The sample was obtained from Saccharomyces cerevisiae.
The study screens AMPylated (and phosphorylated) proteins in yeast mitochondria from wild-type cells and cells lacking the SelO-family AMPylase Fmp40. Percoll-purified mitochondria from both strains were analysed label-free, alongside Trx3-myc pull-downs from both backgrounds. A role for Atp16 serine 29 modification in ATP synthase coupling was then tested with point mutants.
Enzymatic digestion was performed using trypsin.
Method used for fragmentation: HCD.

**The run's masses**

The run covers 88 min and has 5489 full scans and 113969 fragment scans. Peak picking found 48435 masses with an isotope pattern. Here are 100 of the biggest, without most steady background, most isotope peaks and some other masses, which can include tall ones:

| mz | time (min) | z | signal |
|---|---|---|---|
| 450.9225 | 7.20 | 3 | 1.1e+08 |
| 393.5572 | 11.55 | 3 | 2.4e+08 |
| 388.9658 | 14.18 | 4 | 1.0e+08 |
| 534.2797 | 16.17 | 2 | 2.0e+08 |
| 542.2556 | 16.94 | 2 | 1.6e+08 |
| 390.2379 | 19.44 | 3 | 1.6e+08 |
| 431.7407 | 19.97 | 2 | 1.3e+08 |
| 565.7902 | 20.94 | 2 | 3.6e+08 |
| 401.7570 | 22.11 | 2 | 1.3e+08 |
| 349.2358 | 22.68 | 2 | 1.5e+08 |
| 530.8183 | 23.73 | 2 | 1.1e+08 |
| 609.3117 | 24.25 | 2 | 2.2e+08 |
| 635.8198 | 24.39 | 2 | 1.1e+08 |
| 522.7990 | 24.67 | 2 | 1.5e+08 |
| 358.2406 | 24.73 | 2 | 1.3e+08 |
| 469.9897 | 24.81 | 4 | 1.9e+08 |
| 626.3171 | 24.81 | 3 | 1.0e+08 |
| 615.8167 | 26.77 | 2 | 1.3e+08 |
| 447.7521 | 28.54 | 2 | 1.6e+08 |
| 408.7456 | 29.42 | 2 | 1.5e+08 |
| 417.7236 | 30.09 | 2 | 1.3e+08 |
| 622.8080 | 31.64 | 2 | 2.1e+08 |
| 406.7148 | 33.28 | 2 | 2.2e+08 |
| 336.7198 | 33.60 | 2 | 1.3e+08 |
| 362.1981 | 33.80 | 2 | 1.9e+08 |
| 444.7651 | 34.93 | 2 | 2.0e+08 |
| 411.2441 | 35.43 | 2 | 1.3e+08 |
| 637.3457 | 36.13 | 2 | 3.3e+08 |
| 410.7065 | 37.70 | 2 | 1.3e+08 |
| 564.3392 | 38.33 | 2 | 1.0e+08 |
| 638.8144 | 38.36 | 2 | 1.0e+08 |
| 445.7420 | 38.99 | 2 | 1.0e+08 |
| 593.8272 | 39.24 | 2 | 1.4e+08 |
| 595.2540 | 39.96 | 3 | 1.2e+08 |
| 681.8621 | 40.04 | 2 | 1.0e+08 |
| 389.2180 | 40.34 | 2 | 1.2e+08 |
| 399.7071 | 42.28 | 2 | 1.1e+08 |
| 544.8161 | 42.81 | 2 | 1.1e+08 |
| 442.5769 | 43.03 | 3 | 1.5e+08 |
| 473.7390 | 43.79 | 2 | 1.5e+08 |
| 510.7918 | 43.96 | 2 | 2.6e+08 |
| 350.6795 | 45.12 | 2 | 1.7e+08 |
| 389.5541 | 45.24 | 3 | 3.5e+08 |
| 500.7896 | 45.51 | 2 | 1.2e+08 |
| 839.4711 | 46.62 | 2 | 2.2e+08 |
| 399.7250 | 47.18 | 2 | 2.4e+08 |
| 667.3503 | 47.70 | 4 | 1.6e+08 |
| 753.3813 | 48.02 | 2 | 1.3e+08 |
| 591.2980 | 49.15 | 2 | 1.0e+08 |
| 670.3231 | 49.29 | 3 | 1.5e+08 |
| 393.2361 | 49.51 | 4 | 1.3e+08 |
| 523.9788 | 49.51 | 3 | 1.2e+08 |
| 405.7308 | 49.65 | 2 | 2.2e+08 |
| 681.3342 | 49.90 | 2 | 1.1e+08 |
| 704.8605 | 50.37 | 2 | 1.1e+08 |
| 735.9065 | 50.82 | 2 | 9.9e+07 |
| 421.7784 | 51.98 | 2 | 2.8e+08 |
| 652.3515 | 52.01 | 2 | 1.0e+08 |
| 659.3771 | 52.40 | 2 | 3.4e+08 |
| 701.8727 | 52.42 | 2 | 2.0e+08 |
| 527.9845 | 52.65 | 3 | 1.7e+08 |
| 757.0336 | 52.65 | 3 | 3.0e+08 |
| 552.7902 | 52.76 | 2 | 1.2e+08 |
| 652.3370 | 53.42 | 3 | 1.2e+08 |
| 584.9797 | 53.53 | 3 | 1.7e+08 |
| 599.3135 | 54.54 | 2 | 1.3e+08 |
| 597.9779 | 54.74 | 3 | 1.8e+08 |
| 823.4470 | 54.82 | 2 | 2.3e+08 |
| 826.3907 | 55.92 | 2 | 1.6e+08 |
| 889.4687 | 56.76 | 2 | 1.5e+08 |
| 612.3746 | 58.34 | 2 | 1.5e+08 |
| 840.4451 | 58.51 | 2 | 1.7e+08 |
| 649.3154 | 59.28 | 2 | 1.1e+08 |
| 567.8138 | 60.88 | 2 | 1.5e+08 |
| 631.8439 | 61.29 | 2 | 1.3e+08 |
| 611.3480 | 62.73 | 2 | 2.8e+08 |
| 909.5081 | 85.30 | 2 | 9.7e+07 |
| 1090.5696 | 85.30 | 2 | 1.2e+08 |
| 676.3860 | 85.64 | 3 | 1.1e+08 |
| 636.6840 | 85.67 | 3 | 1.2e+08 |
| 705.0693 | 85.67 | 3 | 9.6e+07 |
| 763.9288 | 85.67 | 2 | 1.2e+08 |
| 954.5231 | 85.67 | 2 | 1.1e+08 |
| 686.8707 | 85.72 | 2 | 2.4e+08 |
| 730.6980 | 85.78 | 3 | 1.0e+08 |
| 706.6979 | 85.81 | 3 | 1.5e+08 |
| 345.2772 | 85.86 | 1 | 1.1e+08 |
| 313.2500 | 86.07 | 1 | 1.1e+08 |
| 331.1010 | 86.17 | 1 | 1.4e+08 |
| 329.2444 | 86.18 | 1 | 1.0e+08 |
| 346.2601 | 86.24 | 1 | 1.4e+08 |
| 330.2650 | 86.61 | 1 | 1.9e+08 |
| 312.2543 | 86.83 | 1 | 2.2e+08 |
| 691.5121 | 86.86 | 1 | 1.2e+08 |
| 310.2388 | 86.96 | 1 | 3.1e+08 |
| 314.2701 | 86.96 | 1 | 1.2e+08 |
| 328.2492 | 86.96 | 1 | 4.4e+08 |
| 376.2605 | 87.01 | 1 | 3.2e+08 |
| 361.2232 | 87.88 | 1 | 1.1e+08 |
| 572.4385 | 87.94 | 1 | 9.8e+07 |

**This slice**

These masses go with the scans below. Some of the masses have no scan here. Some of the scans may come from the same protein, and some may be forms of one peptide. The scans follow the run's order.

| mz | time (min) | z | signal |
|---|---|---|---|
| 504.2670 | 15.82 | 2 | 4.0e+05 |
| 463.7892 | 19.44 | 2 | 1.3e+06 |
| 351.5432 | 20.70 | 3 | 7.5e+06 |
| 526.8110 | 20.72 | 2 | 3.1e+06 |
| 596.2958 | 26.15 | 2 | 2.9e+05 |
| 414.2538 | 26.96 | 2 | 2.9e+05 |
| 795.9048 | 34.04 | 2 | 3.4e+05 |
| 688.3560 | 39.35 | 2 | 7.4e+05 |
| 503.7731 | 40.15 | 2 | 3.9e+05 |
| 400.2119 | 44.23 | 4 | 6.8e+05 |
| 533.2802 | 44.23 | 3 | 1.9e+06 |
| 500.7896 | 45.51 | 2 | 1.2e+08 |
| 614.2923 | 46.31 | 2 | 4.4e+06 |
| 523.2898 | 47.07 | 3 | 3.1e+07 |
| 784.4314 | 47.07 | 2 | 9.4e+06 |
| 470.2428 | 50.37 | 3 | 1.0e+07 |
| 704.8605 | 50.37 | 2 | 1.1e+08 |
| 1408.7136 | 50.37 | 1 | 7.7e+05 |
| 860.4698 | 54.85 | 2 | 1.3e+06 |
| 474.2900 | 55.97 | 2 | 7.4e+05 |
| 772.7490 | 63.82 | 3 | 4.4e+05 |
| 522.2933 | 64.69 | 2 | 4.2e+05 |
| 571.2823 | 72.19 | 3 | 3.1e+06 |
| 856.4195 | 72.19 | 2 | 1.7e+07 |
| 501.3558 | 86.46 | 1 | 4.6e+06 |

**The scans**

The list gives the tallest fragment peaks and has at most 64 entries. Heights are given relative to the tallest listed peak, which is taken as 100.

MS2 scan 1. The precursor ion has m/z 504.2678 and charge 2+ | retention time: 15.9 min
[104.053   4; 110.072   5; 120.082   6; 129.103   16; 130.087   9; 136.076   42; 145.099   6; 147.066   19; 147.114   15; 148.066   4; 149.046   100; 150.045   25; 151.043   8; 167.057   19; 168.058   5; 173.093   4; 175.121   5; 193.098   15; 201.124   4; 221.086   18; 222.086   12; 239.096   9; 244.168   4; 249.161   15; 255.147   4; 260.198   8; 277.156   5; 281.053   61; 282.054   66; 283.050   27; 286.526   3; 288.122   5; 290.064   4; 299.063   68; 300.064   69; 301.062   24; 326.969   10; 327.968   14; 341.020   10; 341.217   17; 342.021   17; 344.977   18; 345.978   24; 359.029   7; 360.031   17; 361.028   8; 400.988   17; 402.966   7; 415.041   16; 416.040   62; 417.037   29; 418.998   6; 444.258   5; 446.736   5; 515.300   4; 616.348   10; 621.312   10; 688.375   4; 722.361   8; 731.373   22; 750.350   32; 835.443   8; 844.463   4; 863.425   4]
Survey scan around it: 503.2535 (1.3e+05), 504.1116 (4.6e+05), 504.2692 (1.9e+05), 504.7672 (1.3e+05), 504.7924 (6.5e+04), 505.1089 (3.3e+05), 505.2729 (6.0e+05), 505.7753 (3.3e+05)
Match: YIDMPQLK, probability 0.90
Source protein: Ectonucleotide pyrophosphatase/phosphodiesterase 2 (NPP2, P39997)
Assignments: M immonium = 104.05, y1-H2O+ = 129.10, y1-NH3+ = 130.09, Y immonium = 136.08, y1+ = 147.11, a2+ = 249.16, y2+ = 260.20, b2+ = 277.16, y5+ = 616.35, y6+ = 731.37, y7+ = 844.46

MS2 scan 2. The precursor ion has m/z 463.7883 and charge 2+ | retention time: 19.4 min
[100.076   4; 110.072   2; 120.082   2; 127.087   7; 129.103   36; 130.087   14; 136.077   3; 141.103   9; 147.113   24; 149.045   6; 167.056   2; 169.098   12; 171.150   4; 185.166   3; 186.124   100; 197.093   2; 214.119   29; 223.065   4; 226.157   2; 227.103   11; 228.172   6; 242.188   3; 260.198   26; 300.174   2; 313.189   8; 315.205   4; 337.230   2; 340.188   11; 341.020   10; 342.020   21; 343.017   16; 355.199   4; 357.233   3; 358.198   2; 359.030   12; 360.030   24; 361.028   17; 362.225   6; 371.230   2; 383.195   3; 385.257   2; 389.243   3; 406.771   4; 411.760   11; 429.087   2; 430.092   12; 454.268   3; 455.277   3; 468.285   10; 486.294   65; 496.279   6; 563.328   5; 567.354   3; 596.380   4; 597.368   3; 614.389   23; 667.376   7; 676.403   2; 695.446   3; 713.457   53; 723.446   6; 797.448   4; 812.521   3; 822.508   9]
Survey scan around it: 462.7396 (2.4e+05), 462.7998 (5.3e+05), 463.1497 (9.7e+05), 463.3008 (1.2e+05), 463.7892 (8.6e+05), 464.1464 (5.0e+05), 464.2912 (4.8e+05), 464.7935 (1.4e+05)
Match: NVVKPEIK, probability 0.99
Source protein: ATP synthase subunit 5, mitochondrial (ATP5, P09457)
Assignments: y1-H2O+ = 129.10, y1-NH3+ = 130.09, y1+ = 147.11, a2+ = 186.12, b2-NH3+ = 197.09, b2+ = 214.12, int(KP) = 226.16, int(PE) = 227.10, int(VK) = 228.17, y2-H2O+ = 242.19, y2+ = 260.20, b3+ = 313.19, int(PEI) = 340.19, int(KPE) = 355.20, y6++ = 357.23, y3-H2O+ = 371.23, y3+ = 389.24, y7++ = 406.77, int(VKPE) = 454.27, precursor-NH3++ = 455.28, y4-H2O+ = 468.29, y4+ = 486.29, y5-H2O+ = 596.38, y5-NH3+ = 597.37, y5+ = 614.39, b6+ = 667.38, y6-H2O+ = 695.45, y6+ = 713.46, y7+ = 812.52

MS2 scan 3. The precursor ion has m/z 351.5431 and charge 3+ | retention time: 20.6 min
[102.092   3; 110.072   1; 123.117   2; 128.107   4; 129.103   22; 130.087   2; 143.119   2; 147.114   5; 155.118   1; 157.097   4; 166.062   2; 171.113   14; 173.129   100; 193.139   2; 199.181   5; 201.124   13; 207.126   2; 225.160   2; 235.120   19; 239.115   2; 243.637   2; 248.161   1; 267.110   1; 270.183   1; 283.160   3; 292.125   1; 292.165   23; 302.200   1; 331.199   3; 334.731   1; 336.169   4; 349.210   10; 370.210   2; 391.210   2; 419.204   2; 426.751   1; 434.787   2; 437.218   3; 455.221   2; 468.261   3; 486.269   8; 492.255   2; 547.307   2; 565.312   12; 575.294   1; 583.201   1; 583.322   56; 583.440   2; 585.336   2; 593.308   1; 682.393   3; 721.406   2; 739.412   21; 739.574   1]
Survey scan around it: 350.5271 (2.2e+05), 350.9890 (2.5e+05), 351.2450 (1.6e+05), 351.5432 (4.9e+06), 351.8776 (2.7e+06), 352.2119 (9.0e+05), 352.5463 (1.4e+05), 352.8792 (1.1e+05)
Match: SLIGVPHTTK, probability 0.99
Source protein: Large ribosomal subunit protein uL30m (MRPL33, P20084)
Assignments: H immonium = 110.07, y1-H2O+ = 129.10, y1-NH3+ = 130.09, int(IG-CO) = 143.12, y1+ = 147.11, int(GV) = 157.10, int(IG) = 171.11, a2+ = 173.13, b2+ = 201.12, int(PH-CO) = 207.13, int(PH) = 235.12, int(HT) = 239.12, y4++ = 243.64, y2+ = 248.16, int(IGV) = 270.18, y5-H2O++ = 283.16, y5++ = 292.17, y3-H2O+ = 331.20, int(PHT) = 336.17, y3+ = 349.21, y7++ = 370.21, int(GVPH) = 391.21, y8++ = 426.75, int(PHTT) = 437.22, y4-H2O+ = 468.26, y4+ = 486.27, y5-H2O+ = 565.31, y5+ = 583.32, y6+ = 682.39, y7-H2O+ = 721.41, y7+ = 739.41

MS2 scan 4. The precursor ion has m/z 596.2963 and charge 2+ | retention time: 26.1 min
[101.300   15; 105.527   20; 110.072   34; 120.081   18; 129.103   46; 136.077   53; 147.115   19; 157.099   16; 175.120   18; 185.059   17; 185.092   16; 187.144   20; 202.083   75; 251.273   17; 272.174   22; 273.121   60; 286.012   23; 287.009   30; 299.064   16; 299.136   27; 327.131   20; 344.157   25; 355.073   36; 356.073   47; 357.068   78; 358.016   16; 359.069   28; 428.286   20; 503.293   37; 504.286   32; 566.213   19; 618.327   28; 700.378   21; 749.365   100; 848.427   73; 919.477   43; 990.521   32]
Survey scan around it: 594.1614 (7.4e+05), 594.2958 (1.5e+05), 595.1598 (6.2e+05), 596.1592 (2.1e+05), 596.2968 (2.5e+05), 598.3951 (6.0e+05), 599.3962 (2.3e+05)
Match: SNAAVMDLQSR, probability 0.99
Source protein: Cytochrome c oxidase subunit 5A, mitochondrial (COX5A, P00424)
Assignments: y1+ = 175.12, b2-NH3+ = 185.06, b2+ = 202.08, b3+ = 273.12, b4-NH3+ = 327.13, b4+ = 344.16, y4+ = 503.29, y5+ = 618.33, y6+ = 749.37, y7+ = 848.43, y8+ = 919.48, y9+ = 990.52

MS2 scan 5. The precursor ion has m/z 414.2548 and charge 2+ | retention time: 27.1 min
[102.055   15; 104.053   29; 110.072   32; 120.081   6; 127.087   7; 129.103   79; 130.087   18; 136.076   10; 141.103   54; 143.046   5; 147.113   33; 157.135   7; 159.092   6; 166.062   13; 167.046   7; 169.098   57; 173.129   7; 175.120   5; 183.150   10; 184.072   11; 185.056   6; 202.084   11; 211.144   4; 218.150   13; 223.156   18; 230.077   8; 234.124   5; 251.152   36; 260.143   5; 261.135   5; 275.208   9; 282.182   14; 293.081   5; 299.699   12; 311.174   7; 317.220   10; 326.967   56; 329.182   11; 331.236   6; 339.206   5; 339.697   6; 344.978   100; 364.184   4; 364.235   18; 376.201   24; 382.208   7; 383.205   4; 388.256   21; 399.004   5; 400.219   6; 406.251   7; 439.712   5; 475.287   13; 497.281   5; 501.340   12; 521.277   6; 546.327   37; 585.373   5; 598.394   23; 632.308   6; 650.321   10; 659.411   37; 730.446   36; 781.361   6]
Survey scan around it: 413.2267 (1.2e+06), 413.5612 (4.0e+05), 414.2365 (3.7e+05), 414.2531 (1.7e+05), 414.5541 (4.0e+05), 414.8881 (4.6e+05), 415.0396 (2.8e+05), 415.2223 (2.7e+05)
Match: PAIAGSLAK, probability 0.99
Source protein: Large ribosomal subunit protein uL30m (MRPL33, P20084)
Assignments: y1-H2O+ = 129.10, y1-NH3+ = 130.09, a2+ = 141.10, y1+ = 147.11, b2+ = 169.10, y2+ = 218.15, b3+ = 282.18, int(IAGS) = 329.18, y3+ = 331.24, y5+ = 475.29, y6+ = 546.33, y7+ = 659.41, y8+ = 730.45

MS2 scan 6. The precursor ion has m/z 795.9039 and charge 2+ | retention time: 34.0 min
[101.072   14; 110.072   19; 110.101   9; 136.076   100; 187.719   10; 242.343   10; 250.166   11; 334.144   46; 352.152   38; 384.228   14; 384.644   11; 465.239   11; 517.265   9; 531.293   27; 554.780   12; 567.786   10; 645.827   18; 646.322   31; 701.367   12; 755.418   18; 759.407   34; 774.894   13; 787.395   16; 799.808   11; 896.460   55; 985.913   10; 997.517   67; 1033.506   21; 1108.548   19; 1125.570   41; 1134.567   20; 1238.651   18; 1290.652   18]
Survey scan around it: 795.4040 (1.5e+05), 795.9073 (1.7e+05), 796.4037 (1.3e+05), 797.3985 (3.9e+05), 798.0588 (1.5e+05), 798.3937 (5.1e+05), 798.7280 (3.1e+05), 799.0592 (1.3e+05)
Match: unassigned

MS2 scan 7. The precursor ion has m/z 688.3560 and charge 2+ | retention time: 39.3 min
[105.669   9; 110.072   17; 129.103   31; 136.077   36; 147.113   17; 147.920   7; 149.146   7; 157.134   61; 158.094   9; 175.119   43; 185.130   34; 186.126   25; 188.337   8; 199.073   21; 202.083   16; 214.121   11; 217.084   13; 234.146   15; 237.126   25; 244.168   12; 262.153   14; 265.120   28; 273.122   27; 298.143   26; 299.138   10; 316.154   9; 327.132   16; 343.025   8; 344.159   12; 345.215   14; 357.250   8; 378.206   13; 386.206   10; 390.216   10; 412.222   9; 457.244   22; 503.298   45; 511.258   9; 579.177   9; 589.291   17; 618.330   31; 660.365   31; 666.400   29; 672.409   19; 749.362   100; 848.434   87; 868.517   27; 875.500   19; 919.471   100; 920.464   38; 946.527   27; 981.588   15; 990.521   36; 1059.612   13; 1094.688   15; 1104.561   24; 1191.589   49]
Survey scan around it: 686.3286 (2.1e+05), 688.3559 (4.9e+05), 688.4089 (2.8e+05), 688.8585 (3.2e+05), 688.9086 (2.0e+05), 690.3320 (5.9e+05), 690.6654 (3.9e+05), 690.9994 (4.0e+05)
Relative to scan 4, this peptide measures about 184.12 Da heavier. Shared peaks include that scan's y1+, y4+, y5+, y6+, y7+, y8+ and y9+. Shifted by that mass: scan 4's b2+ to 386.21 (b4+ here), b3+ to 457.24 (b5+ here).
Match: ALSNAAVMDLQSR, probability 0.99
Source protein: Cytochrome c oxidase subunit 5A, mitochondrial (COX5A, P00424)
Assignments: a2+ = 157.13, y1-NH3+ = 158.09, y1+ = 175.12, b2+ = 185.13, int(SN) = 202.08, a3+ = 244.17, y2+ = 262.15, int(SNA) = 273.12, int(SNAA) = 344.16, b4+ = 386.21, y3+ = 390.22, b5+ = 457.24, y4+ = 503.30, b6-NH3+ = 511.26, y5+ = 618.33, y6+ = 749.36, y7+ = 848.43, y8+ = 919.47, y9+ = 990.52, y10+ = 1104.56, y11+ = 1191.59

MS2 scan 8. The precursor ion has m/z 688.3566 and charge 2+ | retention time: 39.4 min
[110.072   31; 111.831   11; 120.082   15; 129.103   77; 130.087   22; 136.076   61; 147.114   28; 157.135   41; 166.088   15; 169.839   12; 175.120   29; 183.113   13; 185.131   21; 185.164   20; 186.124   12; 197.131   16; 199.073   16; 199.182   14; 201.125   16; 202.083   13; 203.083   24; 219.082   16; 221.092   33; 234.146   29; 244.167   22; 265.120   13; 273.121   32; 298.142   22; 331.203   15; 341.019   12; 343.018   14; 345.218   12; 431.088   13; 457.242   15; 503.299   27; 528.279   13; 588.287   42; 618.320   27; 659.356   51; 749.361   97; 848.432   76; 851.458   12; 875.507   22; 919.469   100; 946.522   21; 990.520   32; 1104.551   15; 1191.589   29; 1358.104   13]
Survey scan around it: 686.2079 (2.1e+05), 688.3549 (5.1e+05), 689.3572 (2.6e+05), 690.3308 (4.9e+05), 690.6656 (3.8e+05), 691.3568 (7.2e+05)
The same precursor as scan 7 and at about the same time. The peaks in common include that scan's y4+, y5+, y6+, y7+, y8+, y9+, y10+ and y11+.
Match: ALSNAAVMDLQSR, probability 0.99
Source protein: Cytochrome c oxidase subunit 5A, mitochondrial (COX5A, P00424)
Assignments: a2+ = 157.14, y1+ = 175.12, int(LS-H2O) = 183.11, b2+ = 185.13, int(LS) = 201.13, int(SN) = 202.08, a3+ = 244.17, int(SNA) = 273.12, b5+ = 457.24, y4+ = 503.30, b6+ = 528.28, y5+ = 618.32, y6+ = 749.36, y7+ = 848.43, y8+ = 919.47, y9+ = 990.52, y10+ = 1104.55, y11+ = 1191.59

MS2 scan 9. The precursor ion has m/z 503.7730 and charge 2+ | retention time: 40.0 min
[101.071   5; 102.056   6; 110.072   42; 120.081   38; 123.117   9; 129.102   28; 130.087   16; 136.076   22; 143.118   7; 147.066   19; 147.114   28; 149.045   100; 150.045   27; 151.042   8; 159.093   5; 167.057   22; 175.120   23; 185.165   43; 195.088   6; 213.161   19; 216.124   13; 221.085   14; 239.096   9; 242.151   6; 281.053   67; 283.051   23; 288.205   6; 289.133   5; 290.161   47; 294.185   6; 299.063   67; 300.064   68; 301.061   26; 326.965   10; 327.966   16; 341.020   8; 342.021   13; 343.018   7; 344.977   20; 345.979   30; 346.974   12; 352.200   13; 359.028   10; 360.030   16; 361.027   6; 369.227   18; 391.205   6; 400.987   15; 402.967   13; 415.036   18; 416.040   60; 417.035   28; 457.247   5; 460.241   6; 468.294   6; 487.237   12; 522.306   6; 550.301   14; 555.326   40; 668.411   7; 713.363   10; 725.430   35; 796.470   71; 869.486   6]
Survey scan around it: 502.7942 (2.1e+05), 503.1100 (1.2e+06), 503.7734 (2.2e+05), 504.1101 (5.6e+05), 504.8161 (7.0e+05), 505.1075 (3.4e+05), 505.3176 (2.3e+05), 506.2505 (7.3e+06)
Match: HGIELYFK, probability 0.99
Source protein: Uncharacterized protein YOR289W (YOR289W, Q12012)
Assignments: E immonium = 102.06, H immonium = 110.07, F immonium = 120.08, y1-H2O+ = 129.10, y1-NH3+ = 130.09, Y immonium = 136.08, y1+ = 147.11, b2+ = 195.09, b3-H2O+ = 290.16, y2+ = 294.19, y3+ = 457.25, a5+ = 522.31, b5+ = 550.30, b6+ = 713.36, y7+ = 869.49

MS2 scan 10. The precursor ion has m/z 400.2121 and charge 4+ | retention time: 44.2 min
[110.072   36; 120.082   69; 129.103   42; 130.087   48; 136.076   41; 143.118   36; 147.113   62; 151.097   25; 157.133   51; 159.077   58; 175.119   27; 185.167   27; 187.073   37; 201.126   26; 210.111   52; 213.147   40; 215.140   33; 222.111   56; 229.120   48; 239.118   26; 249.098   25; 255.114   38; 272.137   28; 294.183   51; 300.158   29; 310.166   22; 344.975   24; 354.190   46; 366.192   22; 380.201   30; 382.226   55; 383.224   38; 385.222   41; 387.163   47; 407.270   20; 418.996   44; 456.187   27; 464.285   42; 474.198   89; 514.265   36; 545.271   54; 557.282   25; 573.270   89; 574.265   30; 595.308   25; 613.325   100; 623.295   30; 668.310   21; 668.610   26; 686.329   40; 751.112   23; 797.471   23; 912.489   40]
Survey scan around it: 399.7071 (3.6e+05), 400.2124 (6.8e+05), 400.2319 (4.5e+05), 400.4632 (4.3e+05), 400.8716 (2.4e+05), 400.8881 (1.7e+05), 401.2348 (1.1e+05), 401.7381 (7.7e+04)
Match: DRN(deam)SVIDAIVETHK, probability 0.98
Source protein: ATP synthase subunit 5, mitochondrial (ATP5, P09457)
Assignments: H immonium = 110.07, y1-H2O+ = 129.10, y1-NH3+ = 130.09, y1+ = 147.11, b2-NH3+ = 255.11, b2+ = 272.14, int(IDA) = 300.16, y3+ = 385.22, b3+ = 387.16, b4-H2O+ = 456.19, b4+ = 474.20, y4+ = 514.27, a5+ = 545.27, b5+ = 573.27, y5+ = 613.33, y7+ = 797.47, y8+ = 912.49

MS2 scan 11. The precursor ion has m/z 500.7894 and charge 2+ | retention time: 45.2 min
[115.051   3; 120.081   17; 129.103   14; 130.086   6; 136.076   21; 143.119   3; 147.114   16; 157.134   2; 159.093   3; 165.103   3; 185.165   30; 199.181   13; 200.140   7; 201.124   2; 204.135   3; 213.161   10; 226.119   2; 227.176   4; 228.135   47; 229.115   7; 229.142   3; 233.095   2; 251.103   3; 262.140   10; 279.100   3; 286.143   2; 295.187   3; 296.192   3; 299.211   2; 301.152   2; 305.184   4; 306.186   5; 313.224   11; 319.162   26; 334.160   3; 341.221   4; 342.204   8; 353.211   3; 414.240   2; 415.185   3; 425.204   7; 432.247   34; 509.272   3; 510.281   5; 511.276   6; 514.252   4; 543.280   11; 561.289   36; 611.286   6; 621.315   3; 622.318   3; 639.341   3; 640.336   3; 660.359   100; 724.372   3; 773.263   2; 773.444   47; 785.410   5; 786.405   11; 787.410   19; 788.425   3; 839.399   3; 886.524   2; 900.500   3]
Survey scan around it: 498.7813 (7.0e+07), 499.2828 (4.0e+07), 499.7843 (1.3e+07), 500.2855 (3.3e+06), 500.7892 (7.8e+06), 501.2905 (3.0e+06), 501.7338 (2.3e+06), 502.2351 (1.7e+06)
Match: GGLIVELGDK, probability 0.99
Source protein: ATP synthase subunit 5, mitochondrial (ATP5, P09457)
Assignments: b2+ = 115.05, y1-H2O+ = 129.10, y1-NH3+ = 130.09, y1+ = 147.11, int(IV-CO) = 185.17, int(LI-CO) = 199.18, a3+ = 200.14, int(IV) = 213.16, int(LI) = 227.18, b3+ = 228.14, y2+ = 262.14, int(LGD) = 286.14, y3-H2O+ = 301.15, a4+ = 313.22, y3+ = 319.16, b4+ = 341.22, int(IVE) = 342.20, y4-H2O+ = 414.24, int(ELGD) = 415.19, y4+ = 432.25, y5-H2O+ = 543.28, y5+ = 561.29, y6+ = 660.36, y7+ = 773.44, y8+ = 886.52
Likely also present: YDIWYDK (2+, m/z 501.73): b2+ = 279.10, y3+ = 425.20, y4+ = 611.29, y5+ = 724.37, y6+ = 839.40

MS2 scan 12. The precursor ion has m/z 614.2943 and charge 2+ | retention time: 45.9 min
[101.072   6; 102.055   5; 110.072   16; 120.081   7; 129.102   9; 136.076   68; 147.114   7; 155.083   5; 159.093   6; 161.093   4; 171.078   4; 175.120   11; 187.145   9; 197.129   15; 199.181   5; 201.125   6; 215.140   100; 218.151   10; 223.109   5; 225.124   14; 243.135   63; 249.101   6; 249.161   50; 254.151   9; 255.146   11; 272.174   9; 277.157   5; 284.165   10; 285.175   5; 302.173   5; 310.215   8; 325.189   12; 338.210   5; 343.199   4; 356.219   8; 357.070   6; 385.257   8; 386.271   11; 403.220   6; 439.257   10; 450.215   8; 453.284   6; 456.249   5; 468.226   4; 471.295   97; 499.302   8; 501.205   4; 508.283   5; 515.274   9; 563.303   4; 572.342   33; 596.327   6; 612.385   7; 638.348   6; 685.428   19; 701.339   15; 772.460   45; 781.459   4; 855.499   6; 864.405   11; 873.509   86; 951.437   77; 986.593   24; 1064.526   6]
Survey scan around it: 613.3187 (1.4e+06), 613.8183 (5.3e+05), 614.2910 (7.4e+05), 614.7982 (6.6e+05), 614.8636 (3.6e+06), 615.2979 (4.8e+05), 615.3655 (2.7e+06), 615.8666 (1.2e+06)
Match: YISYGEWGPR, probability 0.99
Source protein: Cytochrome c oxidase subunit 5A, mitochondrial (COX5A, P00424) (or a close relative)
Assignments: E immonium = 102.06, Y immonium = 136.08, W immonium = 159.09, y1+ = 175.12, a2+ = 249.16, y2-NH3+ = 255.15, y2+ = 272.17, b2+ = 277.16, y4+ = 515.27, y6+ = 701.34, y7+ = 864.41, y8+ = 951.44, y9+ = 1064.53

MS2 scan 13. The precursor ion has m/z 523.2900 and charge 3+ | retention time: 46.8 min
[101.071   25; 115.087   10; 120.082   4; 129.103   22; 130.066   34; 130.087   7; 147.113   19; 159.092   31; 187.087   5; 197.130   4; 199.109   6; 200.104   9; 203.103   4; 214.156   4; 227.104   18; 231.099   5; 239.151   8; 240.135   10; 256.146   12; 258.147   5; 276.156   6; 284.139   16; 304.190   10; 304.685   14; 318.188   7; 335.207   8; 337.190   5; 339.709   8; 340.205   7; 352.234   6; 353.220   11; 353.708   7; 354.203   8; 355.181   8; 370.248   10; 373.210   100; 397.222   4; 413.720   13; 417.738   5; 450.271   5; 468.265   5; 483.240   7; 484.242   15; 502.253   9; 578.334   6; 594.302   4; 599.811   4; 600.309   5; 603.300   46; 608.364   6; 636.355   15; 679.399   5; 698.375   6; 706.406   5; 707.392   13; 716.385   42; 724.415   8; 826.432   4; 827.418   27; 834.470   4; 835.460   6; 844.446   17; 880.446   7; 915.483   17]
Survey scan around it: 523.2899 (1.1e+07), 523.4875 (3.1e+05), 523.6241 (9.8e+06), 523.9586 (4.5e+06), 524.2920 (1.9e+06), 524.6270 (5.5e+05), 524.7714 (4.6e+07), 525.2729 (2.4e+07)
Match: QKLPWAQLTEPEK, probability 0.99
Source protein: Cytochrome c oxidase subunit 5A, mitochondrial (COX5A, P00424)
Assignments: a1+ = 101.07, y1-H2O+ = 129.10, y1-NH3+ = 130.09, y1+ = 147.11, W immonium = 159.09, int(EP-CO) = 199.11, int(AQ) = 200.10, int(TE-CO) = 203.10, int(EP) = 227.10, int(TE) = 231.10, b2-H2O+ = 239.15, b2-NH3+ = 240.14, int(PW-CO) = 256.15, y2-H2O+ = 258.15, y2+ = 276.16, int(PW) = 284.14, b5-H2O++ = 318.19, b3-H2O+ = 352.23, b3-NH3+ = 353.22, b6-H2O++ = 353.71, b6-NH3++ = 354.20, b3+ = 370.25, y3+ = 373.21, int(LPW) = 397.22, y7-H2O++ = 413.72, b7-H2O++ = 417.74, b4-NH3+ = 450.27, int(LPWA) = 468.27, int(PWAQ) = 483.24, y4-H2O+ = 484.24, y4+ = 502.25, y10++ = 599.81, y10++ isotope = 600.31, y5+ = 603.30, b5-NH3+ = 636.36, y6-H2O+ = 698.38, b6-H2O+ = 706.41, b6-NH3+ = 707.39, y6+ = 716.39, b6+ = 724.42, y7-H2O+ = 826.43, y7-NH3+ = 827.42, b7-H2O+ = 834.47, y7+ = 844.45, y8+ = 915.48

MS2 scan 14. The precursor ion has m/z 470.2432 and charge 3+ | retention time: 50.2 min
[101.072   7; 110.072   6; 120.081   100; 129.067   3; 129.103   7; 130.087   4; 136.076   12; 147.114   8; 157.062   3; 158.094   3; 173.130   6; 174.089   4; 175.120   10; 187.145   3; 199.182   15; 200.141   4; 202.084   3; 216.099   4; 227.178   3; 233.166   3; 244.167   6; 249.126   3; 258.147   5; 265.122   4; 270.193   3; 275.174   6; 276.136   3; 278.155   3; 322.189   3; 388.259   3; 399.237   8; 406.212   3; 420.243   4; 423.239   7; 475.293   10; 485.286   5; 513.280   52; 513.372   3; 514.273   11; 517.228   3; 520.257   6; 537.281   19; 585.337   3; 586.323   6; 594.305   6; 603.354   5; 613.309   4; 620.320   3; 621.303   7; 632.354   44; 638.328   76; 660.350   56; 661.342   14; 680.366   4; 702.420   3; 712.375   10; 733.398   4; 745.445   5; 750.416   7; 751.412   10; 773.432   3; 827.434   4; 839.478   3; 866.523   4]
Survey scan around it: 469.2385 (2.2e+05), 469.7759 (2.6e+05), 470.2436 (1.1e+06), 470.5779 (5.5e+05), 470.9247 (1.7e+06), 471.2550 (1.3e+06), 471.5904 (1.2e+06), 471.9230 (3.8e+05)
Match: NSSIDAAFQSLQK, probability 0.99
Source protein: ATP synthase subunit 5, mitochondrial (ATP5, P09457)
Assignments: Q immonium = 101.07, F immonium = 120.08, y1-H2O+ = 129.10, y1-NH3+ = 130.09, y1+ = 147.11, a2+ = 174.09, b2+ = 202.08, y2-NH3+ = 258.15, y2+ = 275.17, y3+ = 388.26, y4+ = 475.29, b5+ = 517.23, y5-H2O+ = 585.34, y5-NH3+ = 586.32, y5+ = 603.35, y6-NH3+ = 733.40, y6+ = 750.42
Likely also present: RLENFITNTFR (3+, m/z 470.92): y1+ = 175.12, b2+ = 270.19, y2+ = 322.19, b3+ = 399.24, y3+ = 423.24, b4+ = 513.28, y4+ = 537.28, y5+ = 638.33, b5+ = 660.35, y6+ = 751.41

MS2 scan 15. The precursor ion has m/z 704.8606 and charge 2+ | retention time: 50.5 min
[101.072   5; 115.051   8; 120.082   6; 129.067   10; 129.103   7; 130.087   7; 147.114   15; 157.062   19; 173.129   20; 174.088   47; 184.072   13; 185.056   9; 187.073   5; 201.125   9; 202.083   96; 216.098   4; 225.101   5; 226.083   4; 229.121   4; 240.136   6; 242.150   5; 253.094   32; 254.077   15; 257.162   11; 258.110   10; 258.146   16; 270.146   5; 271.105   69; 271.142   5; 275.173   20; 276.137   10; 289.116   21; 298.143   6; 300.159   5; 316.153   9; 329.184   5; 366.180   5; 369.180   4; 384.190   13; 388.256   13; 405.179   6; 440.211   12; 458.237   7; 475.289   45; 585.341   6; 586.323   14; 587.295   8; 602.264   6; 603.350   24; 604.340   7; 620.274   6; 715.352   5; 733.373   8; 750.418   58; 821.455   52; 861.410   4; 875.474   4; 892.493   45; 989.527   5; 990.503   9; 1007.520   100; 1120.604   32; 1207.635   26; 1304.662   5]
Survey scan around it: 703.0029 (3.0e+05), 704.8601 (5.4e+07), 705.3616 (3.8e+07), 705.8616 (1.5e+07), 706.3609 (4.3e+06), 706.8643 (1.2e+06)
The same neutral mass as scan 14, in a different charge state and at about the same time. Recurring here: that scan's b2+, y1+, y2+, y3+, y4+, y5+ and y6+.
Match: NSSIDAAFQSLQK, probability 0.99
Source protein: ATP synthase subunit 5, mitochondrial (ATP5, P09457)
Assignments: Q immonium = 101.07, F immonium = 120.08, y1-H2O+ = 129.10, y1-NH3+ = 130.09, y1+ = 147.11, int(SI-CO) = 173.13, a2+ = 174.09, b2-H2O+ = 184.07, b2-NH3+ = 185.06, int(DA) = 187.07, int(SI) = 201.13, b2+ = 202.08, int(QS) = 216.10, int(ID) = 229.12, int(LQ) = 242.15, y2-H2O+ = 257.16, int(DAA) = 258.11, y2-NH3+ = 258.15, b3-H2O+ = 271.11, y2+ = 275.17, int(FQ) = 276.14, b3+ = 289.12, int(SID-H2O) = 298.14, int(IDA) = 300.16, int(SID) = 316.15, int(QSL) = 329.18, b4-H2O+ = 384.19, y3+ = 388.26, int(DAAF) = 405.18, y4+ = 475.29, y5-H2O+ = 585.34, y5-NH3+ = 586.32, y5+ = 603.35, y6+ = 750.42, y7+ = 821.46, y8-NH3+ = 875.47, y8+ = 892.49, y9+ = 1007.52, y10+ = 1120.60, y11+ = 1207.64

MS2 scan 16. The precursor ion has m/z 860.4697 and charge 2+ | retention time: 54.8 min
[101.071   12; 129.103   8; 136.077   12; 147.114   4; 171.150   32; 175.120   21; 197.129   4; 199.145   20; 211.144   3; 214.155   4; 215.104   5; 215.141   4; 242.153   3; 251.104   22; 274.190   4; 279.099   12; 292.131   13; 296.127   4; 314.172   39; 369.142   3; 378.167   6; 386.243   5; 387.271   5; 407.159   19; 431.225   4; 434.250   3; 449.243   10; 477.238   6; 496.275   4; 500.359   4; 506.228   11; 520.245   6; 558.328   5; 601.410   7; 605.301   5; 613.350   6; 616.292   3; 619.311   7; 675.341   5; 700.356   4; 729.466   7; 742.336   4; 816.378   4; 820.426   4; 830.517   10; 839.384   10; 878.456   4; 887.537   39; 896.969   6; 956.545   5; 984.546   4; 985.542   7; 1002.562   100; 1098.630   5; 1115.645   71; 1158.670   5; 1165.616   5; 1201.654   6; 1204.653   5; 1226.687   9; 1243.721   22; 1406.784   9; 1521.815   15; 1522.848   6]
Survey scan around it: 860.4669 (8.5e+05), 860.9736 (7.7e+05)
Match: VVDYQLN(deam)GTQTLLVR, probability 0.99
Source protein: Lysine--tRNA ligase, mitochondrial (MSK1, P32048)
Assignments: Q immonium = 101.07, Y immonium = 136.08, a2+ = 171.15, y1+ = 175.12, int(TL-H2O) = 197.13, b2+ = 199.15, int(QL-CO) = 214.16, int(VD) = 215.10, int(TL) = 215.14, int(QL) = 242.15, int(DY-CO) = 251.10, y2+ = 274.19, int(DY) = 279.10, int(YQ) = 292.13, b3+ = 314.17, int(VDY) = 378.17, y3+ = 387.27, int(DYQ) = 407.16, a4+ = 449.24, b4+ = 477.24, y4+ = 500.36, int(VDYQ) = 506.23, int(DYQL) = 520.25, y10++ = 558.33, y5+ = 601.41, b5+ = 605.30, y11-H2O++ = 613.35, y6+ = 729.47, b7-NH3+ = 816.38, y7+ = 830.52, y8+ = 887.54, y9-H2O+ = 984.55, y9-NH3+ = 985.54, y9+ = 1002.56, y10-NH3+ = 1098.63, y10+ = 1115.65, y11-NH3+ = 1226.69, y11+ = 1243.72, y12+ = 1406.78, y13+ = 1521.82

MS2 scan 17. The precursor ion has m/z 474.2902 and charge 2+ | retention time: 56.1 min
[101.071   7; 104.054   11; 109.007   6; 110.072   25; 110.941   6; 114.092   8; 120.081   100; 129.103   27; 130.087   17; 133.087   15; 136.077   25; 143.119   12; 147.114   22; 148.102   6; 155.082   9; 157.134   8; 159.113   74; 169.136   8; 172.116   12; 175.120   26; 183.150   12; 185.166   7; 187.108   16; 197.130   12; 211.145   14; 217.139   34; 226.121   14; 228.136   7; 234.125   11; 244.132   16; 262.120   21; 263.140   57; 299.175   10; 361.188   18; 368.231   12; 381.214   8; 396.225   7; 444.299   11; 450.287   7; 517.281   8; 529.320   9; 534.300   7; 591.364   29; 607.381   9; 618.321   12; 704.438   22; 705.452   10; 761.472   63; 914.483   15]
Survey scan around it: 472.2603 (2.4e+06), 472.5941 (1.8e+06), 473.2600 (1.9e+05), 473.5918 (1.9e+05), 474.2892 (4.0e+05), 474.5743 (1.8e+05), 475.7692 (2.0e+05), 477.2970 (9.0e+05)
Match: SVGLFAVVR, probability 0.99
Source protein: Cytochrome c oxidase subunit 5A, mitochondrial (COX5A, P00424)
Assignments: F immonium = 120.08, a2+ = 159.11, y1+ = 175.12, b2+ = 187.11, b3-H2O+ = 226.12, b3+ = 244.13, y4+ = 444.30, y5+ = 591.36, y6+ = 704.44, y7+ = 761.47

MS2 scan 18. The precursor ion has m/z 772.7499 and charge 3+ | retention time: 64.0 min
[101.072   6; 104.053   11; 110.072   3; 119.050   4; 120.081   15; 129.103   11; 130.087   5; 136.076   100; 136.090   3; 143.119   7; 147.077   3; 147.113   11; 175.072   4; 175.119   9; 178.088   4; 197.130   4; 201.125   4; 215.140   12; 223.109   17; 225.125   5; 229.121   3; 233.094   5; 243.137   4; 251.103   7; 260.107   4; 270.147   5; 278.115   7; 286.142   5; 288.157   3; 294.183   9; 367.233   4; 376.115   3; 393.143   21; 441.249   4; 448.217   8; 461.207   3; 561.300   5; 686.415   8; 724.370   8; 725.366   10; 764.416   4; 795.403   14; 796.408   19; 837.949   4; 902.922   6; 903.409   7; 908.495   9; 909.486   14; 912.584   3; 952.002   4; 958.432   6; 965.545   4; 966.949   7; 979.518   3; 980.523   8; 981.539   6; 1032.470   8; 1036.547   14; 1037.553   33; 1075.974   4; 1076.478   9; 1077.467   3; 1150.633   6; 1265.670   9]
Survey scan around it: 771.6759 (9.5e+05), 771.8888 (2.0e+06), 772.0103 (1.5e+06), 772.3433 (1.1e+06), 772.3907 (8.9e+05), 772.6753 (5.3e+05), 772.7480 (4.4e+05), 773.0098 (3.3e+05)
Match: ELGIDLM(ox)NSGLDINKPSELLK with an M+1 precursor, probability 0.85 / anything else, probability 0.15
Source protein: Lysine--tRNA ligase, mitochondrial (MSK1, P32048)
Assignments: M immonium = 104.05, y1-H2O+ = 129.10, y1-NH3+ = 130.09, y1+ = 147.11, a2+ = 215.14, b2-H2O+ = 225.13, b2+ = 243.14, y6+ = 686.42, y14++ = 764.42, y15++ = 837.95, y17++ = 952.00

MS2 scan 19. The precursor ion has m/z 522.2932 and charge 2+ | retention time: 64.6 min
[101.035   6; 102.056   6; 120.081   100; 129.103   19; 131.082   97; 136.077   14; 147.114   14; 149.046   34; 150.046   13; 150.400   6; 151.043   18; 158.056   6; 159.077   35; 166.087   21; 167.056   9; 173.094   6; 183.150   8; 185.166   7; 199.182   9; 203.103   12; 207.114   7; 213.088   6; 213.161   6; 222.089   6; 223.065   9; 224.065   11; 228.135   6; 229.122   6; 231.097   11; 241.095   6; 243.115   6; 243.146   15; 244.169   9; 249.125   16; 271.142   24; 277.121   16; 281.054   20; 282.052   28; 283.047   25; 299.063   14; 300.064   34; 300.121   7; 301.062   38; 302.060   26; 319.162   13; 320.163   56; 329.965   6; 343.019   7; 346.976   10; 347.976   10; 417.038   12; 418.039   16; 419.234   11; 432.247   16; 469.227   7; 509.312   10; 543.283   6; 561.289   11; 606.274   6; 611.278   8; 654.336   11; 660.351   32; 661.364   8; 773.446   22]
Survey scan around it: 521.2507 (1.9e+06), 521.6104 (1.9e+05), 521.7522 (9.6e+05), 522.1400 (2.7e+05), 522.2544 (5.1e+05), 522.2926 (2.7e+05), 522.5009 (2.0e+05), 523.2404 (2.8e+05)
Against scan 11, this peptide measures about 43.01 Da heavier. Shared peaks include that scan's y1+, y3+, y4+, y5+, y6+ and y7+. Moved by the same mass: scan 11's b2+ to 158.06, b3+ to 271.14.
Match: (carb)-GGLIVELGDK, probability 0.85 / anything else, probability 0.15
Source protein: ATP synthase subunit 5, mitochondrial (ATP5, P09457)
Assignments: b1+ = 101.04, E immonium = 102.06, y1-H2O+ = 129.10, y1+ = 147.11, b2+ = 158.06, a3+ = 243.15, b3+ = 271.14, y3+ = 319.16, y4+ = 432.25, y5-H2O+ = 543.28, y5+ = 561.29, y6+ = 660.35, y7+ = 773.45

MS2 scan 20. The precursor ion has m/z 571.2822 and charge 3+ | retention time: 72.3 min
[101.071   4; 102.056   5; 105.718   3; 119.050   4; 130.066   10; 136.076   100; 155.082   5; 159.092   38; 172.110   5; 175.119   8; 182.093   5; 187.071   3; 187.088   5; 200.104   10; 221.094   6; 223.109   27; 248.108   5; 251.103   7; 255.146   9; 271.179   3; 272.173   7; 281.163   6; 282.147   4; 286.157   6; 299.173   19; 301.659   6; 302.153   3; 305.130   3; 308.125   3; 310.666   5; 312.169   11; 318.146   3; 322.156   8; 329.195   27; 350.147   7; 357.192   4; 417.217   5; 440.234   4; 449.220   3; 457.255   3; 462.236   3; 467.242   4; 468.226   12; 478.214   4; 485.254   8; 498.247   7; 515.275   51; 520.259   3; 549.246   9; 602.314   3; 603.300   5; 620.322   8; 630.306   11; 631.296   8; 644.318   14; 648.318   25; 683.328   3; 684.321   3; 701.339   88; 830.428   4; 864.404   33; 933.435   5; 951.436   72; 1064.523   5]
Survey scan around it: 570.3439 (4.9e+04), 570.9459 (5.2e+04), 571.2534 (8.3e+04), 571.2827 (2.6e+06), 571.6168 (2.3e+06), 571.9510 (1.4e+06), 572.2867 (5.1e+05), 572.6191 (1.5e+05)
Against scan 12, this peptide measures about 484.25 Da heavier. Shared peaks include scan 12's y1+, y2+, y4+, y6+, y7+, y8+ and y9+.
Match: QAVWYISYGEWGPR, probability 0.99
Source protein: Cytochrome c oxidase subunit 5A, mitochondrial (COX5A, P00424)
Assignments: a1+ = 101.07, E immonium = 102.06, Y immonium = 136.08, int(GP) = 155.08, W immonium = 159.09, a2+ = 172.11, y1+ = 175.12, b2-H2O+ = 182.09, int(GE) = 187.07, b2+ = 200.10, int(YG) = 221.09, int(SY-CO) = 223.11, int(SY) = 251.10, y2-NH3+ = 255.15, a3+ = 271.18, y2+ = 272.17, b3-H2O+ = 281.16, b3-NH3+ = 282.15, int(VW) = 286.16, b3+ = 299.17, int(SYG) = 308.13, y3-NH3+ = 312.17, y3+ = 329.20, int(AVW) = 357.19, int(VWY) = 449.22, a4+ = 457.26, b4-H2O+ = 467.24, b4-NH3+ = 468.23, b4+ = 485.25, y4-NH3+ = 498.25, y4+ = 515.28, int(AVWY) = 520.26, a5+ = 620.32, b5-H2O+ = 630.31, b5-NH3+ = 631.30, y5+ = 644.32, b5+ = 648.32, y6-H2O+ = 683.33, y6+ = 701.34, b7-H2O+ = 830.43, y7+ = 864.40, y8-H2O+ = 933.44, y8+ = 951.44, y9+ = 1064.52

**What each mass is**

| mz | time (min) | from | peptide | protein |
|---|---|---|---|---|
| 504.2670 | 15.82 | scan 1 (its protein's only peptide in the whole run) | YIDMPQLK | NPP2 (rests on one peptide) |
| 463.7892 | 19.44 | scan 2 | NVVKPEIK | ATP5 |
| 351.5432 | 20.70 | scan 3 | SLIGVPHTTK | MRPL33 |
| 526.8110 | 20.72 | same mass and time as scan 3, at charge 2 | SLIGVPHTTK | MRPL33 |
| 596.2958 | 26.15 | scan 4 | SNAAVMDLQSR | COX5A |
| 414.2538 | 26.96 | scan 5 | PAIAGSLAK | MRPL33 |
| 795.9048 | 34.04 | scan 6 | unknown | - |
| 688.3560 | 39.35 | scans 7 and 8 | ALSNAAVMDLQSR | COX5A |
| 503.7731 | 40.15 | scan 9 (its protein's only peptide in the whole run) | HGIELYFK | YOR289W (rests on one peptide) |
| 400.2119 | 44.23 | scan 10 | DRN(deam)SVIDAIVETHK | ATP5 |
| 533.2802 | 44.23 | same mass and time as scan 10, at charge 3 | DRN(deam)SVIDAIVETHK | ATP5 |
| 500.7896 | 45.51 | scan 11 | GGLIVELGDK | ATP5 |
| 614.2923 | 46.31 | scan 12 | YISYGEWGPR | COX5A (or a close relative) |
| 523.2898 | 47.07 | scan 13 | QKLPWAQLTEPEK | COX5A |
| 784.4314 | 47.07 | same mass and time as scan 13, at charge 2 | QKLPWAQLTEPEK | COX5A |
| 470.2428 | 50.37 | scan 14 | NSSIDAAFQSLQK | ATP5 |
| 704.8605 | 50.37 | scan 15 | NSSIDAAFQSLQK | ATP5 |
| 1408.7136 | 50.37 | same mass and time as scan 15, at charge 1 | NSSIDAAFQSLQK | ATP5 |
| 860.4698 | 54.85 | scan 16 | VVDYQLN(deam)GTQTLLVR | MSK1 |
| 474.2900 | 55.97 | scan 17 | SVGLFAVVR | COX5A |
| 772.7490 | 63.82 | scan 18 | ELGIDLM(ox)NSGLDINKPSELLK with an M+1 precursor | MSK1 |
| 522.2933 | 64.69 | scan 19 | (carb)-GGLIVELGDK | ATP5 |
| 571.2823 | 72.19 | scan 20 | QAVWYISYGEWGPR | COX5A |
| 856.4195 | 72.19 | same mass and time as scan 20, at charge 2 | QAVWYISYGEWGPR | COX5A |
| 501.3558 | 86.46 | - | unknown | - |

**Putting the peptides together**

- Scans 2, 10, 11, 14, 15 and 19: 4 peptides of ATP synthase subunit 5, mitochondrial (ATP5, P09457). These scans cover residues 47-59, 83-96 and 174-191 of its 212 residues.
- Scans 3 and 5: 2 peptides of Large ribosomal subunit protein uL30m (MRPL33, P20084). These scans cover residues 11-20 and 41-49 of its 86 residues.
- Scans 4, 7, 8, 12, 13, 17 and 20: 6 peptides of Cytochrome c oxidase subunit 5A, mitochondrial (COX5A, P00424). These scans cover residues 25-37, 57-83 and 106-114 of its 153 residues. 1 of the peptides could also come from a close relative.
- Scans 16 and 18: 2 peptides of Lysine--tRNA ligase, mitochondrial (MSK1, P32048). These scans cover residues 216-230 and 388-408 of its 576 residues.